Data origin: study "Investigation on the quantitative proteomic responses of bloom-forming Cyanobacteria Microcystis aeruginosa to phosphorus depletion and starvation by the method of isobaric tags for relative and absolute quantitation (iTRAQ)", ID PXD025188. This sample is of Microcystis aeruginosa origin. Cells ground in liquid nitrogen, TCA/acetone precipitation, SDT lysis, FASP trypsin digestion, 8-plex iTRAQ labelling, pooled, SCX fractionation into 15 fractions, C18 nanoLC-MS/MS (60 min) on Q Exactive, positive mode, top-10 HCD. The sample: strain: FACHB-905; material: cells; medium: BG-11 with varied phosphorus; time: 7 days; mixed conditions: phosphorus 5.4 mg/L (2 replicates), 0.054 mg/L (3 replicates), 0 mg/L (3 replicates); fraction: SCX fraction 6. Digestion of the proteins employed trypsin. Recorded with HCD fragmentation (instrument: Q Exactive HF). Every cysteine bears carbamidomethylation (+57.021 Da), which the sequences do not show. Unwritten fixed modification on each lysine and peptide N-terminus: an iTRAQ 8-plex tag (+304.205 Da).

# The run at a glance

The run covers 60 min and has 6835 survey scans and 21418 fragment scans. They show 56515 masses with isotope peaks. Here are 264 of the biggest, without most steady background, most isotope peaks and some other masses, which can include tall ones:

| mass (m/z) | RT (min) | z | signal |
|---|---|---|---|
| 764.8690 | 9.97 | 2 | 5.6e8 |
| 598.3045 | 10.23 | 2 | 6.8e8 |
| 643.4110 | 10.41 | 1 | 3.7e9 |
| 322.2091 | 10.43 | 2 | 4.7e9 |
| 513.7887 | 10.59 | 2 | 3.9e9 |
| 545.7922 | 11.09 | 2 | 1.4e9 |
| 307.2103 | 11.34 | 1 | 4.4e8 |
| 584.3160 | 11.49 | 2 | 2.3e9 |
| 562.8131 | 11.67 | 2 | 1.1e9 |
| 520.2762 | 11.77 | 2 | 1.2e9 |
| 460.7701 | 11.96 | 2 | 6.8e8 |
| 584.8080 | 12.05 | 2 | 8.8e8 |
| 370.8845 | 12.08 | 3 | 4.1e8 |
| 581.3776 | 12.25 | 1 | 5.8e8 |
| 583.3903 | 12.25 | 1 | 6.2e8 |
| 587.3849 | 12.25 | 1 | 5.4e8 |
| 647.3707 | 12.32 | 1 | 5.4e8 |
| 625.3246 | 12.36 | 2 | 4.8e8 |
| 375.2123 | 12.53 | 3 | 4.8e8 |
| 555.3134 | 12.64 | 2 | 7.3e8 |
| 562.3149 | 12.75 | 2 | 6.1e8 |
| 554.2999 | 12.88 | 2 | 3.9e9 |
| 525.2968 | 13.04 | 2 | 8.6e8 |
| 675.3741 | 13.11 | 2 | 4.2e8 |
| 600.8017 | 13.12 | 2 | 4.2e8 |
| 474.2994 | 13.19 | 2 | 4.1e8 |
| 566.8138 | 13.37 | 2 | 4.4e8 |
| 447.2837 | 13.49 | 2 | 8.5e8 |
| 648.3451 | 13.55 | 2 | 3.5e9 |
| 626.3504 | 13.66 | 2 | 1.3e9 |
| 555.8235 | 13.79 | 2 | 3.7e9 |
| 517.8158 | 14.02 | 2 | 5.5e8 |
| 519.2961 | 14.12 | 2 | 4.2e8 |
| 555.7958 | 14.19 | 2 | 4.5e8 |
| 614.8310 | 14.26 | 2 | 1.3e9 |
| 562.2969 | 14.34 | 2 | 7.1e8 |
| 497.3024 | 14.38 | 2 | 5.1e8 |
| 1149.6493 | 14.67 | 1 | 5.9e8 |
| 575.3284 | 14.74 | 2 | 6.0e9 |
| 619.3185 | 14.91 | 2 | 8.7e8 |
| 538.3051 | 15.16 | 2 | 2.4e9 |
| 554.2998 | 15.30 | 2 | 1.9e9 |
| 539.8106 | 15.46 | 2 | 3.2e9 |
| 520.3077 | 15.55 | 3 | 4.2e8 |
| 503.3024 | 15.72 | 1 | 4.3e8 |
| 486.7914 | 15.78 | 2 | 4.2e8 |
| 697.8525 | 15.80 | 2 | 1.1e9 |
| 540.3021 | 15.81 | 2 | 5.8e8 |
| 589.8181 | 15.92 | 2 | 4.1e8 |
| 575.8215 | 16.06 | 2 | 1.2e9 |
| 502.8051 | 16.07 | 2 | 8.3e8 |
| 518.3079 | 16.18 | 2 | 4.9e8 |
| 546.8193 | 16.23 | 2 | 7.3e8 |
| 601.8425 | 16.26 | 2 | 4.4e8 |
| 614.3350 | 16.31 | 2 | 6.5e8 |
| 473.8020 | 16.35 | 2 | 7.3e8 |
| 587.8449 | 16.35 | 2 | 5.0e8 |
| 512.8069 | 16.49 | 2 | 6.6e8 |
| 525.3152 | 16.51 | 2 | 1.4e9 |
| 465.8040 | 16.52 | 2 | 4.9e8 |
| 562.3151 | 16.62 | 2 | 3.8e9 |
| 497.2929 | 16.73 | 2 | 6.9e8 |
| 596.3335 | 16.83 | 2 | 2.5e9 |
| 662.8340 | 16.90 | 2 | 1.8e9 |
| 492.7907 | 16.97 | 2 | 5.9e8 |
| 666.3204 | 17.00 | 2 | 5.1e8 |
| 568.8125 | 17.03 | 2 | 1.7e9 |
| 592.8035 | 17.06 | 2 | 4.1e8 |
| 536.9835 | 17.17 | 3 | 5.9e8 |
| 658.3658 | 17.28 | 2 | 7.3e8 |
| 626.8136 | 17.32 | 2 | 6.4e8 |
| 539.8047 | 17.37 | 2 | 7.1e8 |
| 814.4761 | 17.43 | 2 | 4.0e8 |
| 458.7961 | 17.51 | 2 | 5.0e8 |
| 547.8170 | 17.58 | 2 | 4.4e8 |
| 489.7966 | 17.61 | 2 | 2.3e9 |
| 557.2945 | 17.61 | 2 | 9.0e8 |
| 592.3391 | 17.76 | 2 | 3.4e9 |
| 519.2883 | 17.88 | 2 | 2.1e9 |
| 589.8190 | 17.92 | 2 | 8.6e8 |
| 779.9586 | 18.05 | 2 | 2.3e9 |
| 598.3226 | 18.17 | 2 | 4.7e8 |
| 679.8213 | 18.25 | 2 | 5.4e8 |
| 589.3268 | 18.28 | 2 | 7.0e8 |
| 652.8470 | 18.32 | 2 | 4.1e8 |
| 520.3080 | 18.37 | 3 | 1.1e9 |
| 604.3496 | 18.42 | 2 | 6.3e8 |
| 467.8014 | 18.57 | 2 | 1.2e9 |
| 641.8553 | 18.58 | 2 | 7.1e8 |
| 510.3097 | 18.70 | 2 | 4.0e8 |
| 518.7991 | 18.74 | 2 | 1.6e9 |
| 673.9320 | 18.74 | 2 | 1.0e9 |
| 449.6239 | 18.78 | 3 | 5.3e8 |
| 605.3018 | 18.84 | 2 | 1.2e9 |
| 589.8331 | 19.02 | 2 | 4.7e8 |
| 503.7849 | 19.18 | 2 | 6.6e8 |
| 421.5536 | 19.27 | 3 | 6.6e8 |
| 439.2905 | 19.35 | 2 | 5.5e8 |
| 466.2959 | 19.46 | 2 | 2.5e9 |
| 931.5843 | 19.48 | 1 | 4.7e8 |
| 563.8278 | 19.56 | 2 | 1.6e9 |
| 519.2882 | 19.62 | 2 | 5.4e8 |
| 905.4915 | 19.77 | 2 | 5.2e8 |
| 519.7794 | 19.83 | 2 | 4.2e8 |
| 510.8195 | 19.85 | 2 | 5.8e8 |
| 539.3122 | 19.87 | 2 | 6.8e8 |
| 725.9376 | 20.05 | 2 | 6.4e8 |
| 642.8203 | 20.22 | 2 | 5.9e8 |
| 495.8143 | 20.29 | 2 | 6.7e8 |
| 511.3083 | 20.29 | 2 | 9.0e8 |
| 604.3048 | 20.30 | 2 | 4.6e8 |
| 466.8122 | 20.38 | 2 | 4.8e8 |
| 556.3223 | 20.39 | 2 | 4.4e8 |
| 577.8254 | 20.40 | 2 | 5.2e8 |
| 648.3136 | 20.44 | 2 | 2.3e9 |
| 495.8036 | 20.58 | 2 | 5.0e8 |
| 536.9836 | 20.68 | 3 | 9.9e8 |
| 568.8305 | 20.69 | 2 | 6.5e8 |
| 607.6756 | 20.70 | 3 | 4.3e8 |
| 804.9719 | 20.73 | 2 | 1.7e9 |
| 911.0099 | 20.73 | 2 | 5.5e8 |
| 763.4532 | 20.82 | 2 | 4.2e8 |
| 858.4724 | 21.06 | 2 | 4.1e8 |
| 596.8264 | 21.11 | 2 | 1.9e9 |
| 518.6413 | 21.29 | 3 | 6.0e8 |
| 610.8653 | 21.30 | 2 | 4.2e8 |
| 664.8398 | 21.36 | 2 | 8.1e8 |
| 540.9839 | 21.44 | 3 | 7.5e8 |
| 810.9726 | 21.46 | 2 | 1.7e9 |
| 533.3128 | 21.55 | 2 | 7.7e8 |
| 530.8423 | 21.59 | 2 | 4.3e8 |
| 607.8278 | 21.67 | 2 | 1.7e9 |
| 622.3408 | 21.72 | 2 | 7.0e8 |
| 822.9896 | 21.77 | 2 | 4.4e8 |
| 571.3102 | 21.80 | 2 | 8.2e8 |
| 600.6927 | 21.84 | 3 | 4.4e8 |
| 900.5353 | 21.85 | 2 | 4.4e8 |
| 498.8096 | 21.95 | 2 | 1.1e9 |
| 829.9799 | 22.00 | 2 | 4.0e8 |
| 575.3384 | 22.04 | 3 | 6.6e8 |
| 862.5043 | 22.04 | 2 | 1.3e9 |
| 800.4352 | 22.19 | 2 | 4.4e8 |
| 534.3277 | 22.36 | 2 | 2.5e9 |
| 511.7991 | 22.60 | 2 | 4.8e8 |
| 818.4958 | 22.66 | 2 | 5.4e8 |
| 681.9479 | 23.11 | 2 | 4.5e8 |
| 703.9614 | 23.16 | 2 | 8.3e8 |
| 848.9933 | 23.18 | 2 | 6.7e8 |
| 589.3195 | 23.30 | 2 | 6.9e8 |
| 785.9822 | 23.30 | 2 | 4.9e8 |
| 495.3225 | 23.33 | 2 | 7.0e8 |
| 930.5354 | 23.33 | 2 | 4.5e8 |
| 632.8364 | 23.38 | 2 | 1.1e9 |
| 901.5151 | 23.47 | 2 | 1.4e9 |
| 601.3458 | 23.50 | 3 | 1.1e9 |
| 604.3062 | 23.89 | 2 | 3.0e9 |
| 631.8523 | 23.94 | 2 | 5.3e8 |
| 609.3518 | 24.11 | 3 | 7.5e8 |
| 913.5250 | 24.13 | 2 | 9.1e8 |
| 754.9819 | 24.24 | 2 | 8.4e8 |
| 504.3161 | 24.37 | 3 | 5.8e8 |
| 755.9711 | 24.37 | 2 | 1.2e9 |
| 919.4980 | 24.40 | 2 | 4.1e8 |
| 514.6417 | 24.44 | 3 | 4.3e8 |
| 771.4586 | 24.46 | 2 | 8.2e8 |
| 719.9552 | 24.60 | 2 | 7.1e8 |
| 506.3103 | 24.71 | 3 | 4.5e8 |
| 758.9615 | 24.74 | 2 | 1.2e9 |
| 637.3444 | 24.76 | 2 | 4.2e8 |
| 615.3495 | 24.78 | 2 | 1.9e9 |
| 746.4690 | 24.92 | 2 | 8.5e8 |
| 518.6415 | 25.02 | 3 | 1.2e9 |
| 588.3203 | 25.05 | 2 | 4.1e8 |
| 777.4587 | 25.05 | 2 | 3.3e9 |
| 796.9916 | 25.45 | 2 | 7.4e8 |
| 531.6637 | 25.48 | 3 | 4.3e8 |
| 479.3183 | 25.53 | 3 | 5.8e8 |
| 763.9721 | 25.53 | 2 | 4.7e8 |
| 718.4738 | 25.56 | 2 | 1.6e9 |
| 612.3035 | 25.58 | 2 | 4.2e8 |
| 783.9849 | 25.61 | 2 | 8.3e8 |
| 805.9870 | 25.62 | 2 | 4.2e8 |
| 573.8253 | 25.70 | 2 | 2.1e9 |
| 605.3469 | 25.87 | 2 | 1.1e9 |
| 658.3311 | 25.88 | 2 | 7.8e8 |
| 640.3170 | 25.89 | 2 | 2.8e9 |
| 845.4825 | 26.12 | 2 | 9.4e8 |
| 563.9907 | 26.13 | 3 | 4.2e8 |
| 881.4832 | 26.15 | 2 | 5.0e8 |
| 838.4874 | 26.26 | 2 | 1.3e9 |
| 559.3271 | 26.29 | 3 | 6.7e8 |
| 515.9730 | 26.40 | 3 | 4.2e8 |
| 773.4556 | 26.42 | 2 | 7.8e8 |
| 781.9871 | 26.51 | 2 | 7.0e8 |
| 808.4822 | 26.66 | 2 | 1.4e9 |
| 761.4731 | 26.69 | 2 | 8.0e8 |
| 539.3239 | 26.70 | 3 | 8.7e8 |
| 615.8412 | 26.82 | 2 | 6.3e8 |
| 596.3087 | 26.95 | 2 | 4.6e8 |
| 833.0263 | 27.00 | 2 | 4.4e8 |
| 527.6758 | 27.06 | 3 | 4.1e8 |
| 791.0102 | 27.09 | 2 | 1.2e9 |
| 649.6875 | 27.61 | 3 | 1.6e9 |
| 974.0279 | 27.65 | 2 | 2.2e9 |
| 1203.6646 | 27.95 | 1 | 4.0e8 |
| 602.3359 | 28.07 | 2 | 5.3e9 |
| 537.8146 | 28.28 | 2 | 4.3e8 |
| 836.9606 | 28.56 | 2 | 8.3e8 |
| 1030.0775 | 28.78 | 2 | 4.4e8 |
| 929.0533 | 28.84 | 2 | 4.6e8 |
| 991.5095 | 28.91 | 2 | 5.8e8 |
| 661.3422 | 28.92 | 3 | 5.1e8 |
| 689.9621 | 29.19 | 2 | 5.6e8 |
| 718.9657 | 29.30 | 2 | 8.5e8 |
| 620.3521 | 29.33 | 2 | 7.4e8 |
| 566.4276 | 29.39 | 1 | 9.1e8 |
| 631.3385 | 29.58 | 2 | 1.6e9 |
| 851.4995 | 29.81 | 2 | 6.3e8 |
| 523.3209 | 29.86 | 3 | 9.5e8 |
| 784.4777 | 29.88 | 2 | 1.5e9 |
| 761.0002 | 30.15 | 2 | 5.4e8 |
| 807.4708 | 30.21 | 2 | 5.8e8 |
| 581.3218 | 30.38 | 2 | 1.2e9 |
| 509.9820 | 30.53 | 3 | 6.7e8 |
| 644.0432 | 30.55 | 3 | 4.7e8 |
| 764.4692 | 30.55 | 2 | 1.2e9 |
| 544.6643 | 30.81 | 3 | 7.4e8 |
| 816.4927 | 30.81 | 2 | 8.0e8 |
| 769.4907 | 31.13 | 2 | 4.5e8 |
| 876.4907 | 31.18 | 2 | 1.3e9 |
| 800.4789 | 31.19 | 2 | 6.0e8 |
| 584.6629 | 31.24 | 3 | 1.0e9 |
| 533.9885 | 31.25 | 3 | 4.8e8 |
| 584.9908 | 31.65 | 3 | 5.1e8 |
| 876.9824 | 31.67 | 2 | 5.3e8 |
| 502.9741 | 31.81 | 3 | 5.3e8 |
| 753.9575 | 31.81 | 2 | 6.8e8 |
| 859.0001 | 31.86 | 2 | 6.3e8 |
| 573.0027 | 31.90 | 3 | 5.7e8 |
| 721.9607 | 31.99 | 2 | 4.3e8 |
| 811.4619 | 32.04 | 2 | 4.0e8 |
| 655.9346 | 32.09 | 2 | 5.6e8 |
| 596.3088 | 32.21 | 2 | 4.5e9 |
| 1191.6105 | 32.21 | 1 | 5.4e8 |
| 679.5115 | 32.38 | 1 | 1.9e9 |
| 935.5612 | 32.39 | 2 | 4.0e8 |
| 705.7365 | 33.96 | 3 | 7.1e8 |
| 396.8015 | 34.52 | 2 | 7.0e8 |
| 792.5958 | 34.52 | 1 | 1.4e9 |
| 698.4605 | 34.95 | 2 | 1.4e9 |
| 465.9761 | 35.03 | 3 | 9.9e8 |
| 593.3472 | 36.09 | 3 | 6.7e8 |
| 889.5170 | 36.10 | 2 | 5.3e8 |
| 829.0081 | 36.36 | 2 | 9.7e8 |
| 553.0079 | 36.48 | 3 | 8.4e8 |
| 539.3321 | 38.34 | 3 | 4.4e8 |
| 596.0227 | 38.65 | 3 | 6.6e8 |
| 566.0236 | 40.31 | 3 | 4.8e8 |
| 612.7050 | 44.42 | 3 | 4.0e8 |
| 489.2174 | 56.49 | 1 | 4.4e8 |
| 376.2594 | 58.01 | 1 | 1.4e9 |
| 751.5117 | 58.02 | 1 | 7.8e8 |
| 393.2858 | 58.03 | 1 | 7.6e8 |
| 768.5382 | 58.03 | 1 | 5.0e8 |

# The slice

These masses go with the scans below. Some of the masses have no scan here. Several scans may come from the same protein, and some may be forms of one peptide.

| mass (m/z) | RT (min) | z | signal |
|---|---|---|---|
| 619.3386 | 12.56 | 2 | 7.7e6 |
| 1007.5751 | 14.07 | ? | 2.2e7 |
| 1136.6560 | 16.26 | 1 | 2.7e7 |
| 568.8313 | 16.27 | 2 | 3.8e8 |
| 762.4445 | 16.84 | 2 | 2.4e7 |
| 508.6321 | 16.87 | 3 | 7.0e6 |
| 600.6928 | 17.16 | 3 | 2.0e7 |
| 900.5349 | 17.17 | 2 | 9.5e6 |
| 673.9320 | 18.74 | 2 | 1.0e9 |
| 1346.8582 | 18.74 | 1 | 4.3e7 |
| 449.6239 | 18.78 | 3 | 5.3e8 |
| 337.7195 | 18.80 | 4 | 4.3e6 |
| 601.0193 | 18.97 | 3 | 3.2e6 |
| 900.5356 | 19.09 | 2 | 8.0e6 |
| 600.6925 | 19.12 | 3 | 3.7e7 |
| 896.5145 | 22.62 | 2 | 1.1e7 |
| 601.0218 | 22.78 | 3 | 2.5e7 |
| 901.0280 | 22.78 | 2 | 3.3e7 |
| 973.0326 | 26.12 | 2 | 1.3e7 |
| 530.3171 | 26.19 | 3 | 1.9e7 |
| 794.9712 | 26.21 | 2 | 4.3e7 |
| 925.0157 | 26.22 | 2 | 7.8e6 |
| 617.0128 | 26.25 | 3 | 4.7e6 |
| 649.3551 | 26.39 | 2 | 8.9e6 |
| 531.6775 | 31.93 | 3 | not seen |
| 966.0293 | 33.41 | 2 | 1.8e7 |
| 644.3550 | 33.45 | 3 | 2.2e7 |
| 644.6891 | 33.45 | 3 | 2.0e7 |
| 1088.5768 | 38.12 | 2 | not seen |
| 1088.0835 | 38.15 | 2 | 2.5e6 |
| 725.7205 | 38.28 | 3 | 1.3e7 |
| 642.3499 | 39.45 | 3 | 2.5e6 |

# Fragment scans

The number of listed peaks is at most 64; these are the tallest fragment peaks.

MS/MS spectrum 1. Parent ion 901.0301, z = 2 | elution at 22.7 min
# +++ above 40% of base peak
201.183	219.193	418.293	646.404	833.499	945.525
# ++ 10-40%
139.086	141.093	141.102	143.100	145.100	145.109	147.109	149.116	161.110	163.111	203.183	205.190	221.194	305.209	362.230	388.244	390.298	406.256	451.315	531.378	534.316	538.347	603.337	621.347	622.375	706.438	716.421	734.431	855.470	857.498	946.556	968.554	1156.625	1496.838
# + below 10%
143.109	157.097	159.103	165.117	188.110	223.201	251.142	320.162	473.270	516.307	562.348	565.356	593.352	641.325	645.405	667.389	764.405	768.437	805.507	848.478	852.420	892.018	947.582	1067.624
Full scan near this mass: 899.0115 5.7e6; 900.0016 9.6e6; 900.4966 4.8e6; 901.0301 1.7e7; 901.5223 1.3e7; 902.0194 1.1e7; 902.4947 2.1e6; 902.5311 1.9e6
Interpretation: TQSLVISTQ[Deamidated]SK (confident)
Fragment ions:
451.315 y1
538.347 y2
667.389 y3
768.437 y4
855.470 y5
968.554 y6
1067.624 y7
406.256 b1
534.316 b2
621.347 b3
734.431 b4
833.499 b5
516.307 b2-H2O
603.337 b3-H2O
716.421 b4-H2O
593.352 a3
706.438 a4
805.507 a5
892.018 prec-H2O²⁺
305.209 intact tag

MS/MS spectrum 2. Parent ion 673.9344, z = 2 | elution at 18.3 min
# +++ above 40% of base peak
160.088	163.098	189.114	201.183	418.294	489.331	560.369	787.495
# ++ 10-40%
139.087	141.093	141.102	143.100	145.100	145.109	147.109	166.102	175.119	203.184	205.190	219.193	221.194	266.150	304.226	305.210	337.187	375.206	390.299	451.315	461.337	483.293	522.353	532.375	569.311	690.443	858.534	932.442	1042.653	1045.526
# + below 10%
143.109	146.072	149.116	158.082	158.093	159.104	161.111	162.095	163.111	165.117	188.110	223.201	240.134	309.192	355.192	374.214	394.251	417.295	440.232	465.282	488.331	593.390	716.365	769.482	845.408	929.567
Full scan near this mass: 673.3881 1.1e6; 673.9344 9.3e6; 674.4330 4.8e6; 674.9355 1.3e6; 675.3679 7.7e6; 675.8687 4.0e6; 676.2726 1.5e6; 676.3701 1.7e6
Interpretation: LAAPPAAK (confident)
Fragment ions:
451.315 y1
522.353 y2
593.390 y3
690.443 y4
787.495 y5
394.251 y5²⁺
858.534 y6
929.567 y7
418.294 b1
489.331 b2
560.369 b3
390.299 a1
461.337 a2
532.375 a3
240.134 int(AAP)
266.150 int(APP)
337.187 int(AAPP)
305.210 intact tag

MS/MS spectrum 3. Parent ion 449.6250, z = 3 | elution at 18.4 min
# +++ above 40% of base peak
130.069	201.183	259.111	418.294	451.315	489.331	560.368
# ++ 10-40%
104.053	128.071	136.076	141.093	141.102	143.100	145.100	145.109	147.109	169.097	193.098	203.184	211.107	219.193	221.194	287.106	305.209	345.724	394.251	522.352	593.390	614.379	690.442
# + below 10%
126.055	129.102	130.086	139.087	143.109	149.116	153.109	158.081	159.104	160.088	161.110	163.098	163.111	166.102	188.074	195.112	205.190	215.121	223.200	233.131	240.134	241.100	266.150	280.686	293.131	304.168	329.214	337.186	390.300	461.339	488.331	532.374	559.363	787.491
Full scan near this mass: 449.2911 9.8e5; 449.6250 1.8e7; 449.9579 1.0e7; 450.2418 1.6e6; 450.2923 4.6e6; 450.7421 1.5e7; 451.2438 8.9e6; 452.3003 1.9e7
Same neutral mass as scan 2, at another charge and at about the same time. Shared peaks include that scan's b2, b3, y1, y2, y3, y4, y5 and y5²⁺.
Interpretation: LAAPPAAK (confident)
Fragment ions:
451.315 y1
522.352 y2
593.390 y3
690.442 y4
345.724 y4²⁺
787.491 y5
394.251 y5²⁺
418.294 b1
489.331 b2
560.368 b3
390.300 a1
461.339 a2
532.374 a3
141.102 int(AP-CO)
169.097 int(AP)
195.112 int(PP)
240.134 int(AAP)
266.150 int(APP)
337.186 int(AAPP)
305.209 intact tag

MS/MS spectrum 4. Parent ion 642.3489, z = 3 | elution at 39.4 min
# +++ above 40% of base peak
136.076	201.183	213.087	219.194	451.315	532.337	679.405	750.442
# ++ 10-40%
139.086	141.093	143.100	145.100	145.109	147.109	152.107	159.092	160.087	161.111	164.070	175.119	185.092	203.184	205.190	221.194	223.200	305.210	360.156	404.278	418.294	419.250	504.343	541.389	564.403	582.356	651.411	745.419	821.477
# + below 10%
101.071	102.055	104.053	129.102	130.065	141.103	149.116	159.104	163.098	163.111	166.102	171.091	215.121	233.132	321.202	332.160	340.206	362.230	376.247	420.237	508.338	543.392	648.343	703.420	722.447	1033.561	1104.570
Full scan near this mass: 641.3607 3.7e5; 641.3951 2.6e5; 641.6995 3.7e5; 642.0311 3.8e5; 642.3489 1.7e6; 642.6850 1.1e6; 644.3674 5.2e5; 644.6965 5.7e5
Interpretation: GGLFAAPDFYMK (confident)
Fragment ions:
451.315 y1
582.356 y2
745.419 y3
1104.570 y6
362.230 b1
419.250 b2
532.337 b3
679.405 b4
750.442 b5
821.477 b6
1033.561 b8
504.343 a3
651.411 a4
722.447 a5
360.156 int(PDF)
104.053 immonium M
136.076 immonium Y
305.210 intact tag

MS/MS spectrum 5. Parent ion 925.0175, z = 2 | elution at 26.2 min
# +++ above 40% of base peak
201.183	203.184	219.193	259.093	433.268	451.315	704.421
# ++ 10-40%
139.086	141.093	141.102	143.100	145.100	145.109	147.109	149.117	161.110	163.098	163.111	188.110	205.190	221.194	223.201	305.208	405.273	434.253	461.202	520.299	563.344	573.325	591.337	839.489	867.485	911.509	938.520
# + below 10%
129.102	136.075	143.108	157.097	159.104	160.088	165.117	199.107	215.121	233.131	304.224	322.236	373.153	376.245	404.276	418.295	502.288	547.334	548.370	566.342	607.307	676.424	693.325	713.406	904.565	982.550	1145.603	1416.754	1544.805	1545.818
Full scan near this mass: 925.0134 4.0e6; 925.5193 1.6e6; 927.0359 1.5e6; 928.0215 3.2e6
Interpretation: QSALYAPTFDK (confident)
Fragment ions:
451.315 y1
566.342 y2
713.406 y3
911.509 y5
982.550 y6
1145.603 y7
1416.754 y10
433.268 b1
520.299 b2
591.337 b3
704.421 b4
867.485 b5
938.520 b6
502.288 b2-H2O
573.325 b3-H2O
405.273 a1
563.344 a3
676.424 a4
839.489 a5
461.202 int(PTFD)
136.075 immonium Y
305.208 intact tag

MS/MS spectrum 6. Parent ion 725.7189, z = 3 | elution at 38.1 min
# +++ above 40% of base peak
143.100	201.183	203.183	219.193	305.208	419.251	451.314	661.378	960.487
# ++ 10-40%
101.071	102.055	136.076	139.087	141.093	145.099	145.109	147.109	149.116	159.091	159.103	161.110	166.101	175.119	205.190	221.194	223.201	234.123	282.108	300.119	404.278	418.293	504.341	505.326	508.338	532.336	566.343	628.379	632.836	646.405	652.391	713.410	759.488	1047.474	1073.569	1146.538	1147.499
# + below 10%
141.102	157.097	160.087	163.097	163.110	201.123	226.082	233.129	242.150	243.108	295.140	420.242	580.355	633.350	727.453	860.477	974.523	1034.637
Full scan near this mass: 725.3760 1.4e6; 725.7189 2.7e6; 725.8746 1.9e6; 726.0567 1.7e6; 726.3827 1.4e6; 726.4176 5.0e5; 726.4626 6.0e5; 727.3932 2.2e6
Interpretation: NLEPSDIQNFFDK (confident)
Fragment ions:
451.314 y1
566.343 y2
713.410 y3
860.477 y4
974.523 y5
419.251 b1
532.336 b2
661.378 b3
960.487 b6
1073.569 b7
504.341 a2
282.108 int(PSD-H2O)
300.119 int(PSD)
101.071 immonium Q
102.055 immonium E
305.208 intact tag

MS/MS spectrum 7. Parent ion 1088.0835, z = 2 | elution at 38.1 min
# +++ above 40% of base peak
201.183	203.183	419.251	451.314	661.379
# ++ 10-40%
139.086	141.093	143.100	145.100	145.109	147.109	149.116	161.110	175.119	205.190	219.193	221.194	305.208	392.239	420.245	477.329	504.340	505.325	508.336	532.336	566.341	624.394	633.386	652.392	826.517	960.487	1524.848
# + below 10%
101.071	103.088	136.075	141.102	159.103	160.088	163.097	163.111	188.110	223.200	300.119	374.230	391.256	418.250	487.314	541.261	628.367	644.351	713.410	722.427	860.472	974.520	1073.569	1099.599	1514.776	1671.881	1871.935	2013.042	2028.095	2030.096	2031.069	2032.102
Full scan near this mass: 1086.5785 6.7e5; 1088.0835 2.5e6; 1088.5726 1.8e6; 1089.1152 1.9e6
Same neutral mass as scan 6, in a different charge state and at about the same time. The peaks in common include scan 6's b3, b6, b7, y1, y2, y3, y4 and y5.
Interpretation: NLEPSDIQNFFDK (fairly confident)
Fragment ions:
451.314 y1
566.341 y2
713.410 y3
860.472 y4
974.520 y5
1514.776 y10
419.251 b1
532.336 b2
661.379 b3
960.487 b6
1073.569 b7
644.351 b3-NH3
391.256 a1
504.340 a2
633.386 a3
300.119 int(PSD)
541.261 int(PSDIQ)
101.071 immonium Q

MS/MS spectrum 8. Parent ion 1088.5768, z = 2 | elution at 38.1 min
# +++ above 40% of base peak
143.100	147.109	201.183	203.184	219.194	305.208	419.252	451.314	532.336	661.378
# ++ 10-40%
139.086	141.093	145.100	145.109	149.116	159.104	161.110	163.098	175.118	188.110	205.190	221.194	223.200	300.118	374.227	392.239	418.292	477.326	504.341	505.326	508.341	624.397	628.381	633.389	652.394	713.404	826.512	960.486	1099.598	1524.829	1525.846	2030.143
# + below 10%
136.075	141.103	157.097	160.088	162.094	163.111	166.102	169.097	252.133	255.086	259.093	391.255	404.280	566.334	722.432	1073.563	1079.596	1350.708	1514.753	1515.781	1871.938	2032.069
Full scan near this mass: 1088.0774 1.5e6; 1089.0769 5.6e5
Interpretation: NLEPSDIQNFFDK selected as M+1 (confident)
Fragment ions:
451.314 y1
566.334 y2
713.404 y3
1514.753 y10
419.252 b1
532.336 b2
661.378 b3
960.486 b6
1073.563 b7
391.255 a1
504.341 a2
633.389 a3
300.118 int(PSD)
305.208 intact tag

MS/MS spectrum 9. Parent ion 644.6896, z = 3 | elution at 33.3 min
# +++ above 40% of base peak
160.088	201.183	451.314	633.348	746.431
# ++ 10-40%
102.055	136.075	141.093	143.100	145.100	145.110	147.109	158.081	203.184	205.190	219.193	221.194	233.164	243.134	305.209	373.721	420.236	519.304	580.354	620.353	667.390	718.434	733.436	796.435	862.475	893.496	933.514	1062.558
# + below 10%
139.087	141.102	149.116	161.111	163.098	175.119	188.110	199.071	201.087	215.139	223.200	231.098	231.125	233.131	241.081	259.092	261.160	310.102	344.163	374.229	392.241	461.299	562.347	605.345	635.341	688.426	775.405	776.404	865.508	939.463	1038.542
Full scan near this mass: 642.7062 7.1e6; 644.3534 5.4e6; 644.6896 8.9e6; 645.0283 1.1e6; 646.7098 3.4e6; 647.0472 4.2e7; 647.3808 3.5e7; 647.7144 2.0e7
Interpretation: DVNLFLEESEK selected as M+1 (confident)
Fragment ions:
451.314 y1
580.354 y2
667.390 y3
796.435 y4
1038.542 y6
420.236 b1
519.304 b2
633.348 b3
746.431 b4
893.496 b5
562.347 y2-H2O
392.241 a1
605.345 a3
718.434 a4
865.508 a5
102.055 immonium E
305.209 intact tag

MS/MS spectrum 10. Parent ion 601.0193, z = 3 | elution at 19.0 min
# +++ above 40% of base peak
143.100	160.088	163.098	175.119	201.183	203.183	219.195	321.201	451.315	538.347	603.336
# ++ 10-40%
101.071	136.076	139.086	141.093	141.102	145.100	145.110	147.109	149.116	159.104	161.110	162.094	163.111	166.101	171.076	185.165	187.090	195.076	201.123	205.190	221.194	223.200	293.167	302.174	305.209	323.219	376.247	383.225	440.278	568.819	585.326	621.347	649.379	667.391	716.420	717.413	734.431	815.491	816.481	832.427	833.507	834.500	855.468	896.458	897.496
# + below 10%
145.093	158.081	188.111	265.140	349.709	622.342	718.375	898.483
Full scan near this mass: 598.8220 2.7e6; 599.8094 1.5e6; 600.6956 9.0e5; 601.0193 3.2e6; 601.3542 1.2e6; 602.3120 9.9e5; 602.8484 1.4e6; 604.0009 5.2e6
The same neutral mass as scan 1, in a different charge state, but 4 min earlier. The peaks in common include that scan's b3, b4, y1, y2, y3 and y5.
Interpretation: TQSLVISTQ[Deamidated]SK (confident)
Fragment ions:
451.315 y1
538.347 y2
667.391 y3
855.468 y5
621.347 b3
734.431 b4
649.379 y3-H2O
603.336 b3-H2O
716.420 b4-H2O
815.491 b5-H2O
101.071 immonium Q
305.209 intact tag

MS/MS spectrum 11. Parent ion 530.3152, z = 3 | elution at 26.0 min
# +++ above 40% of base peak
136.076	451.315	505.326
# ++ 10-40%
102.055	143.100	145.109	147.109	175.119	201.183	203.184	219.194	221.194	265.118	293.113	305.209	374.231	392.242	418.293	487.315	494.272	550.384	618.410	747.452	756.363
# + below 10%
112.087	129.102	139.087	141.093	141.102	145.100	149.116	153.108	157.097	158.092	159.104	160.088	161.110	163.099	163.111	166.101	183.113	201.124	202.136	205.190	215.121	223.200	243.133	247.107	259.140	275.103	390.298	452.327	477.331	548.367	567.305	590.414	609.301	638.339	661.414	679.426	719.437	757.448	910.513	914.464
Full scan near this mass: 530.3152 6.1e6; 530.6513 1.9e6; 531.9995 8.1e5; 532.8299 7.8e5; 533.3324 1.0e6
Interpretation: SLIEYEVK (confident)
Fragment ions:
451.315 y1
550.384 y2
679.426 y3
392.242 b1
505.326 b2
618.410 b3
747.452 b4
910.513 b5
661.414 y3-H2O
487.315 b2-H2O
477.331 a2
590.414 a3
243.133 int(IE)
265.118 int(EY-CO)
275.103 int(EY-H2O)
293.113 int(EY)
102.055 immonium E
136.076 immonium Y
305.209 intact tag

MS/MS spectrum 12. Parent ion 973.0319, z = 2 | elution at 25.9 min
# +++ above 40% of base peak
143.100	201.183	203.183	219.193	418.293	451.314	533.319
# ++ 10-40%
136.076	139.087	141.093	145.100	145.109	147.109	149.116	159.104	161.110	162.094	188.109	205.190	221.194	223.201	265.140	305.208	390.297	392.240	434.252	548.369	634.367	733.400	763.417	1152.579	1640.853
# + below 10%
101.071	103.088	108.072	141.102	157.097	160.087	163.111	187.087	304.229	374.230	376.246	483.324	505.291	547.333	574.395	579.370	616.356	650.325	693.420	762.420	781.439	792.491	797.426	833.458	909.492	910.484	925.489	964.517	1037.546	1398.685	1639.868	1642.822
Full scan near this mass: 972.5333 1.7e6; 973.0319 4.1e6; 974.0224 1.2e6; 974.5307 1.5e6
Interpretation: IDTFQQDVNQK selected as M+1 (confident)
Fragment ions:
451.314 y1
579.370 y2
693.420 y3
792.491 y4
418.293 b1
533.319 b2
634.367 b3
781.439 b4
909.492 b5
1037.546 b6
1152.579 b7
616.356 b3-H2O
763.417 b4-H2O
390.297 a1
101.071 immonium Q
305.208 intact tag

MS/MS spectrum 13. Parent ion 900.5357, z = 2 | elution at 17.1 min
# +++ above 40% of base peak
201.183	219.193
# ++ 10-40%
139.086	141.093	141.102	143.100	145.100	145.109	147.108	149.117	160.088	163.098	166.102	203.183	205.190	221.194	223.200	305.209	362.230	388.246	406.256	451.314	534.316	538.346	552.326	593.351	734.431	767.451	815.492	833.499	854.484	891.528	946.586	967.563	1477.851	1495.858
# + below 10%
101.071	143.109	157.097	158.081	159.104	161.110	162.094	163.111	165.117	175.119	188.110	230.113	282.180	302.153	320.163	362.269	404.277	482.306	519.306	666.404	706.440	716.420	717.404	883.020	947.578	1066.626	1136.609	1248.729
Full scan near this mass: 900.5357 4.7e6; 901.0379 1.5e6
Compared with scan 10, the neutral mass is about 0.98 Da lighter. Shared peaks include scan 10's b4, y1 and y2. Moved by the same mass: that scan's y3 to 666.404, y5 to 854.484.
Interpretation: TQSLVISTQSK (confident)
Fragment ions:
451.314 y1
538.346 y2
666.404 y3
767.451 y4
854.484 y5
967.563 y6
1066.626 y7
406.256 b1
534.316 b2
734.431 b4
833.499 b5
946.586 b6
1248.729 y9-H2O
716.420 b4-H2O
717.404 b4-NH3
815.492 b5-H2O
593.351 a3
706.440 a4
891.528 prec-H2O²⁺
101.071 immonium Q
305.209 intact tag

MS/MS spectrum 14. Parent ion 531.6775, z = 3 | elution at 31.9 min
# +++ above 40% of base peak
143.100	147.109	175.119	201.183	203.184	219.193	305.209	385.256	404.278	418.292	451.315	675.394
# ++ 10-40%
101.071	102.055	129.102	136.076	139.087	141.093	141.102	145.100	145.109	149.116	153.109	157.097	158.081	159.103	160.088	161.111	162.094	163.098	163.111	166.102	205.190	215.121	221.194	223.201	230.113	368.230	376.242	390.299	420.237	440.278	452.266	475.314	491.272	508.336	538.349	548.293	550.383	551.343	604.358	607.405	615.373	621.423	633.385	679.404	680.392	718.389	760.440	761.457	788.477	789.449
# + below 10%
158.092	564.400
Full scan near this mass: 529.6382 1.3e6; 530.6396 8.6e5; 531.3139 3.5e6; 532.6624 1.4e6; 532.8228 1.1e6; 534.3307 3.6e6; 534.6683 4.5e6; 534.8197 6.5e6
Interpretation: DAIAIVVGVK (confident)
Fragment ions:
451.315 y1
550.383 y2
607.405 y3
420.237 b1
491.272 b2
604.358 b3
675.394 b4
788.477 b5
305.209 intact tag

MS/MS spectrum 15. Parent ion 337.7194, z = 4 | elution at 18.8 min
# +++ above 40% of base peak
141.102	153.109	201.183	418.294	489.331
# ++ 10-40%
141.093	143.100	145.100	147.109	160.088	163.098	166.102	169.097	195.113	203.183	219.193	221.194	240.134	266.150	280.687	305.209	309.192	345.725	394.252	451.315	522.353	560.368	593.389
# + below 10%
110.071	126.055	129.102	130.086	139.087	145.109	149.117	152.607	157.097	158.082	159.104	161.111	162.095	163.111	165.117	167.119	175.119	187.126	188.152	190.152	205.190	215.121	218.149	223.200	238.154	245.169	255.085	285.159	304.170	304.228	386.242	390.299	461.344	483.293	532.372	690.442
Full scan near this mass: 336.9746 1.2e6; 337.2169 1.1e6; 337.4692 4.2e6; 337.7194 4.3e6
Interpretation: LAAPPAAK selected as M+1 (confident)
Fragment ions:
451.315 y1
522.353 y2
593.389 y3
690.442 y4
345.725 y4²⁺
394.252 y5²⁺
418.294 b1
489.331 b2
560.368 b3
390.299 a1
532.372 a3
240.134 int(AAP)
266.150 int(APP)
305.209 intact tag

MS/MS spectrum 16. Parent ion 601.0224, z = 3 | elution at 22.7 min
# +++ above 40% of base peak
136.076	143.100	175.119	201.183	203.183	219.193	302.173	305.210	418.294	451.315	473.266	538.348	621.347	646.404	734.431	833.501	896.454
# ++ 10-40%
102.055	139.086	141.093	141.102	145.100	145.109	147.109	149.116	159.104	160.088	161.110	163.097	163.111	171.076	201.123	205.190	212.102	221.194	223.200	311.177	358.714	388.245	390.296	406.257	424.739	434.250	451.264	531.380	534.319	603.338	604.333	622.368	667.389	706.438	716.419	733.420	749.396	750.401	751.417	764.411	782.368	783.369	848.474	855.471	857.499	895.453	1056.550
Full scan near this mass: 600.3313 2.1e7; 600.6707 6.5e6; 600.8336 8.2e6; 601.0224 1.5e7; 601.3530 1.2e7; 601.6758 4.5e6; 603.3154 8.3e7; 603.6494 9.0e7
Same neutral mass as scan 1, in a different charge state and at about the same time. The peaks in common include that scan's b2, b3, b4, b5, y1, y2, y3 and y5.
Interpretation: TQSLVISTQ[Deamidated]SK (confident)
Fragment ions:
451.315 y1
538.348 y2
667.389 y3
855.471 y5
406.257 b1
534.319 b2
621.347 b3
734.431 b4
833.501 b5
751.417 y4-NH3
603.338 b3-H2O
716.419 b4-H2O
706.438 a4
305.210 intact tag

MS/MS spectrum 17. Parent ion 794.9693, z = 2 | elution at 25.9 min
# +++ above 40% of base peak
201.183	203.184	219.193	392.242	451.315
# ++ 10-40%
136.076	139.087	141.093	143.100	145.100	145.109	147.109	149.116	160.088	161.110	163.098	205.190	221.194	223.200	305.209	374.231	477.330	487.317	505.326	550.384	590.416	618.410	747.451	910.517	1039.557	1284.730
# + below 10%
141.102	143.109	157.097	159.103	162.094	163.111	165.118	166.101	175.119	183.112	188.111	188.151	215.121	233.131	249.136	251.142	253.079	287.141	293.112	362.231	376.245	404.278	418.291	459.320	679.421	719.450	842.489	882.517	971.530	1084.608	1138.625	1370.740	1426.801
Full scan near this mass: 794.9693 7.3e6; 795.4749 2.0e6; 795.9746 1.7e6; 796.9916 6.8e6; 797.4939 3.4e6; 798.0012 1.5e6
Same neutral mass as scan 11, in a different charge state and at about the same time. Recurring here: that scan's b1, b2, b3, b4, b5, y1, y2 and y3.
Interpretation: SLIEYEVK (confident)
Fragment ions:
451.315 y1
550.384 y2
679.421 y3
842.489 y4
971.530 y5
1084.608 y6
392.242 b1
505.326 b2
618.410 b3
747.451 b4
910.517 b5
1039.557 b6
1138.625 b7
487.317 b2-H2O
477.330 a2
590.416 a3
882.517 a5
136.076 immonium Y
305.209 intact tag

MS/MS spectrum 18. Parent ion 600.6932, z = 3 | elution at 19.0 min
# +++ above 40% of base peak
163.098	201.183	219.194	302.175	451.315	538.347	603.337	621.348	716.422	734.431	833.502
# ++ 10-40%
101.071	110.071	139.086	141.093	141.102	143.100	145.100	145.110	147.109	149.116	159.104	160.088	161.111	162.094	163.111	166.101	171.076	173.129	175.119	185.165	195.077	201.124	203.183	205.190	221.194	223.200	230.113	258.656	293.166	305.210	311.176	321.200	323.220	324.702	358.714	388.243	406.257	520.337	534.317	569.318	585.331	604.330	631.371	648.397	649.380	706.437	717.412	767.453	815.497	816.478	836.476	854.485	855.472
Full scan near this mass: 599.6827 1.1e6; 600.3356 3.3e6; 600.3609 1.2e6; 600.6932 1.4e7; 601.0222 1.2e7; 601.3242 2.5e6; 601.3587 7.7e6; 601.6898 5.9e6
Same neutral mass as scan 13, at another charge, but 2 min later. Recurring here: scan 13's b1, b2, b4, b5, y1, y2, y4 and y5.
Interpretation: TQSLVISTQSK (confident)
Fragment ions:
451.315 y1
538.347 y2
767.453 y4
854.485 y5
406.257 b1
534.317 b2
621.348 b3
734.431 b4
833.502 b5
520.337 y2-H2O
648.397 y3-H2O
649.380 y3-NH3
324.702 y3-H2O²⁺
836.476 y5-H2O
603.337 b3-H2O
716.422 b4-H2O
717.412 b4-NH3
815.497 b5-H2O
816.478 b5-NH3
706.437 a4
173.129 int(SL-CO)
201.124 int(SL)
230.113 int(TQ)
101.071 immonium Q
305.210 intact tag

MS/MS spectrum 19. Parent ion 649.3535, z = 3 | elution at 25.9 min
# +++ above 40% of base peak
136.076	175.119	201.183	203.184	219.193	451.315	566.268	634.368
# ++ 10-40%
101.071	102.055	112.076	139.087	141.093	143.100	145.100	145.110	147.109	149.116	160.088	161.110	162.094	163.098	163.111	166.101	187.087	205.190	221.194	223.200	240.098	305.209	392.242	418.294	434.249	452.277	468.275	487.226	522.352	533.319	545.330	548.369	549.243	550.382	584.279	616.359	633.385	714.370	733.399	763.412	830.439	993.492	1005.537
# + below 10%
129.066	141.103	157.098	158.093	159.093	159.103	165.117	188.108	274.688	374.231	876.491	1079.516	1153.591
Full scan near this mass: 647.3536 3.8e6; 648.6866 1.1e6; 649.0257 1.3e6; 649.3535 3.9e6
Interpretation: unidentified

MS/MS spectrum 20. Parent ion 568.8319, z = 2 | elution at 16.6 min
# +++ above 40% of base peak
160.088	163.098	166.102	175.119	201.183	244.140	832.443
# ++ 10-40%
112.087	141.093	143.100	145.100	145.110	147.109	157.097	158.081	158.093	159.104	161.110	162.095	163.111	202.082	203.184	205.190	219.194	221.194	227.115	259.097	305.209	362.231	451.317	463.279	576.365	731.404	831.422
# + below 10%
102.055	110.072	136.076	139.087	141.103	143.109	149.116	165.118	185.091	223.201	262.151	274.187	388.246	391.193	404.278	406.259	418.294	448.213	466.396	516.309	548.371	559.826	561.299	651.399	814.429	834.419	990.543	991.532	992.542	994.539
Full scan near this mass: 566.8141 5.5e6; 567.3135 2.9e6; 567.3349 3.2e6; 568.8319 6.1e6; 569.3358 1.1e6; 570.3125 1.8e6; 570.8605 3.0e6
Interpretation: TGLIGESR (confident)
Fragment ions:
175.119 y1
262.151 y2
391.193 y3
448.213 y4
561.299 y5
731.404 y7
406.259 b1
463.279 b2
576.365 b3
158.093 y1-NH3
244.140 y2-H2O
548.371 a3
559.826 prec-H2O²⁺
102.055 immonium E
112.087 immonium R-NH3

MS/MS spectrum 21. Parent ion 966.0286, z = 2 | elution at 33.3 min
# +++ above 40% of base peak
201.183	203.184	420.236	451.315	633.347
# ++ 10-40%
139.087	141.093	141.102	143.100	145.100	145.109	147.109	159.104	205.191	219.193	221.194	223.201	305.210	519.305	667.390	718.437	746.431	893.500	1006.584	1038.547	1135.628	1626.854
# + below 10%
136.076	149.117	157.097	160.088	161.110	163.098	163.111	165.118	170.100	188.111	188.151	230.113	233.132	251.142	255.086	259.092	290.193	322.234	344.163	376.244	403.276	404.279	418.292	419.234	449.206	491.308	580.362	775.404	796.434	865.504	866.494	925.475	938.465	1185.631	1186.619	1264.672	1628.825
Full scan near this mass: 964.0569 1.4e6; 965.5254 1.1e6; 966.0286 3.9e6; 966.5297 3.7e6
Interpretation: DVNLFLEESEK (confident)
Fragment ions:
451.315 y1
580.362 y2
667.390 y3
796.434 y4
925.475 y5
1038.547 y6
1185.631 y7
420.236 b1
519.305 b2
633.347 b3
746.431 b4
893.500 b5
1006.584 b6
1135.628 b7
1264.672 b8
491.308 a2
718.437 a4
865.504 a5
305.210 intact tag

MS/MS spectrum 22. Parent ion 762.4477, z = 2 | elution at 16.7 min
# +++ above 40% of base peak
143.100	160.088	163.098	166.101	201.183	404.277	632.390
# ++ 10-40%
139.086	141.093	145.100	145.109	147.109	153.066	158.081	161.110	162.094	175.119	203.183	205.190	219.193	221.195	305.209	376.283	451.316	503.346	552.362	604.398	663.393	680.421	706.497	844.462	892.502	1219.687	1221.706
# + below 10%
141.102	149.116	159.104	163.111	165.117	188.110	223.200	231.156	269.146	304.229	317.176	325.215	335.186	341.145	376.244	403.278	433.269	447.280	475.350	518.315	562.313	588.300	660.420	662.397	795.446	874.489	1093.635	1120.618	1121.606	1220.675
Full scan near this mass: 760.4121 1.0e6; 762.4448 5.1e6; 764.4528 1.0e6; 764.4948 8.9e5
Interpretation: VVEPDQTK (confident)
Fragment ions:
451.316 y1
552.362 y2
680.421 y3
795.446 y4
892.502 y5
1120.618 y7
404.277 b1
503.346 b2
632.390 b3
844.462 b5
663.393 y3-NH3
874.489 y5-H2O
376.283 a1
475.350 a2
604.398 a3
341.145 int(PDQ)
305.209 intact tag

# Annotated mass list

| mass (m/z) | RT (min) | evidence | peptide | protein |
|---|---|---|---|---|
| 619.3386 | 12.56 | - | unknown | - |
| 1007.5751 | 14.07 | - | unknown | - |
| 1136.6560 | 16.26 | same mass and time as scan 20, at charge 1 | TGLIGESR | MAE_30020 |
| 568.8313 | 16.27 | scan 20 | TGLIGESR | MAE_30020 |
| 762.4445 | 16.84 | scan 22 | VVEPDQTK | Peptidase (B0JM64) |
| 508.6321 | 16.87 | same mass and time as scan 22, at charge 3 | VVEPDQTK | Peptidase (B0JM64) |
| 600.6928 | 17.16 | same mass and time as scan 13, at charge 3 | TQSLVISTQSK | MAE_30020 |
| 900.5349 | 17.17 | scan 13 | TQSLVISTQSK | MAE_30020 |
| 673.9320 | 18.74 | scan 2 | LAAPPAAK | MAE_30020 |
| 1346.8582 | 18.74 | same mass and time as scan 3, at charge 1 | LAAPPAAK | MAE_30020 |
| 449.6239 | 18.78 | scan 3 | LAAPPAAK | MAE_30020 |
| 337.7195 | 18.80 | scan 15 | LAAPPAAK selected as M+1 | MAE_30020 |
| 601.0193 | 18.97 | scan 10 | TQSLVISTQ[Deamidated]SK | MAE_30020 |
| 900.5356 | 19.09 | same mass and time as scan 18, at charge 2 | TQSLVISTQSK | MAE_30020 |
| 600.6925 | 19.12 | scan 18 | TQSLVISTQSK | MAE_30020 |
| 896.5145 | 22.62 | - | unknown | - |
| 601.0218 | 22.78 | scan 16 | TQSLVISTQ[Deamidated]SK | MAE_30020 |
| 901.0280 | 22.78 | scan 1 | TQSLVISTQ[Deamidated]SK | MAE_30020 |
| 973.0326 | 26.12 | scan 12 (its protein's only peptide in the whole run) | IDTFQQDVNQK selected as M+1 | DUF4164 domain-containing protein (B0JIJ4) (rests on one peptide) |
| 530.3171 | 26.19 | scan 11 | SLIEYEVK | Peptidase (B0JM64) |
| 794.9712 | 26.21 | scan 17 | SLIEYEVK | Peptidase (B0JM64) |
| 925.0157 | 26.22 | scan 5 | QSALYAPTFDK | 3-hydroxyacid dehydrogenase (B0JPF1) |
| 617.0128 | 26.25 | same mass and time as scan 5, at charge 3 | QSALYAPTFDK | 3-hydroxyacid dehydrogenase (B0JPF1) |
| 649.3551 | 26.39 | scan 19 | unknown | - |
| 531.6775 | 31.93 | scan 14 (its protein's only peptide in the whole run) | DAIAIVVGVK | Phosphate-binding protein PstS homolog (B0JLN6) (rests on one peptide) |
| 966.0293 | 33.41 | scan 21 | DVNLFLEESEK | 3-hydroxyacid dehydrogenase (B0JPF1) |
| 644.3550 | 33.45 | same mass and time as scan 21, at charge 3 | DVNLFLEESEK | 3-hydroxyacid dehydrogenase (B0JPF1) |
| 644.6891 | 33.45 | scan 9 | DVNLFLEESEK selected as M+1 | 3-hydroxyacid dehydrogenase (B0JPF1) |
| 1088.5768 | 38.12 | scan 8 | NLEPSDIQNFFDK selected as M+1 | Peptidase (B0JM64) |
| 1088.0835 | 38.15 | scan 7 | NLEPSDIQNFFDK | Peptidase (B0JM64) |
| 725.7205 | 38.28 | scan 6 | NLEPSDIQNFFDK | Peptidase (B0JM64) |
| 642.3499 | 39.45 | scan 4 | GGLFAAPDFYMK | MAE_30020 |

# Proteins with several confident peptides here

- Scans 1, 2, 3, 4, 10, 13, 15, 16, 18 and 20: 4 peptides of D-fructose 1,6-bisphosphatase class 2/sedoheptulose 1,7-bisphosphatase (MAE_30020, B0JKN5). These scans cover residues 122-133, 135-142, 253-260 and 315-325 of its 345 residues.
- Scans 5, 9 and 21: 2 peptides of 3-hydroxyacid dehydrogenase (MAE_06400, B0JPF1). These scans cover residues 205-215 and 238-248 of its 289 residues.
- Scans 6, 7, 8, 11, 17 and 22: 3 peptides of Peptidase (MAE_02590, B0JM64). These scans cover residues 272-284, 326-333 and 468-475 of its 518 residues.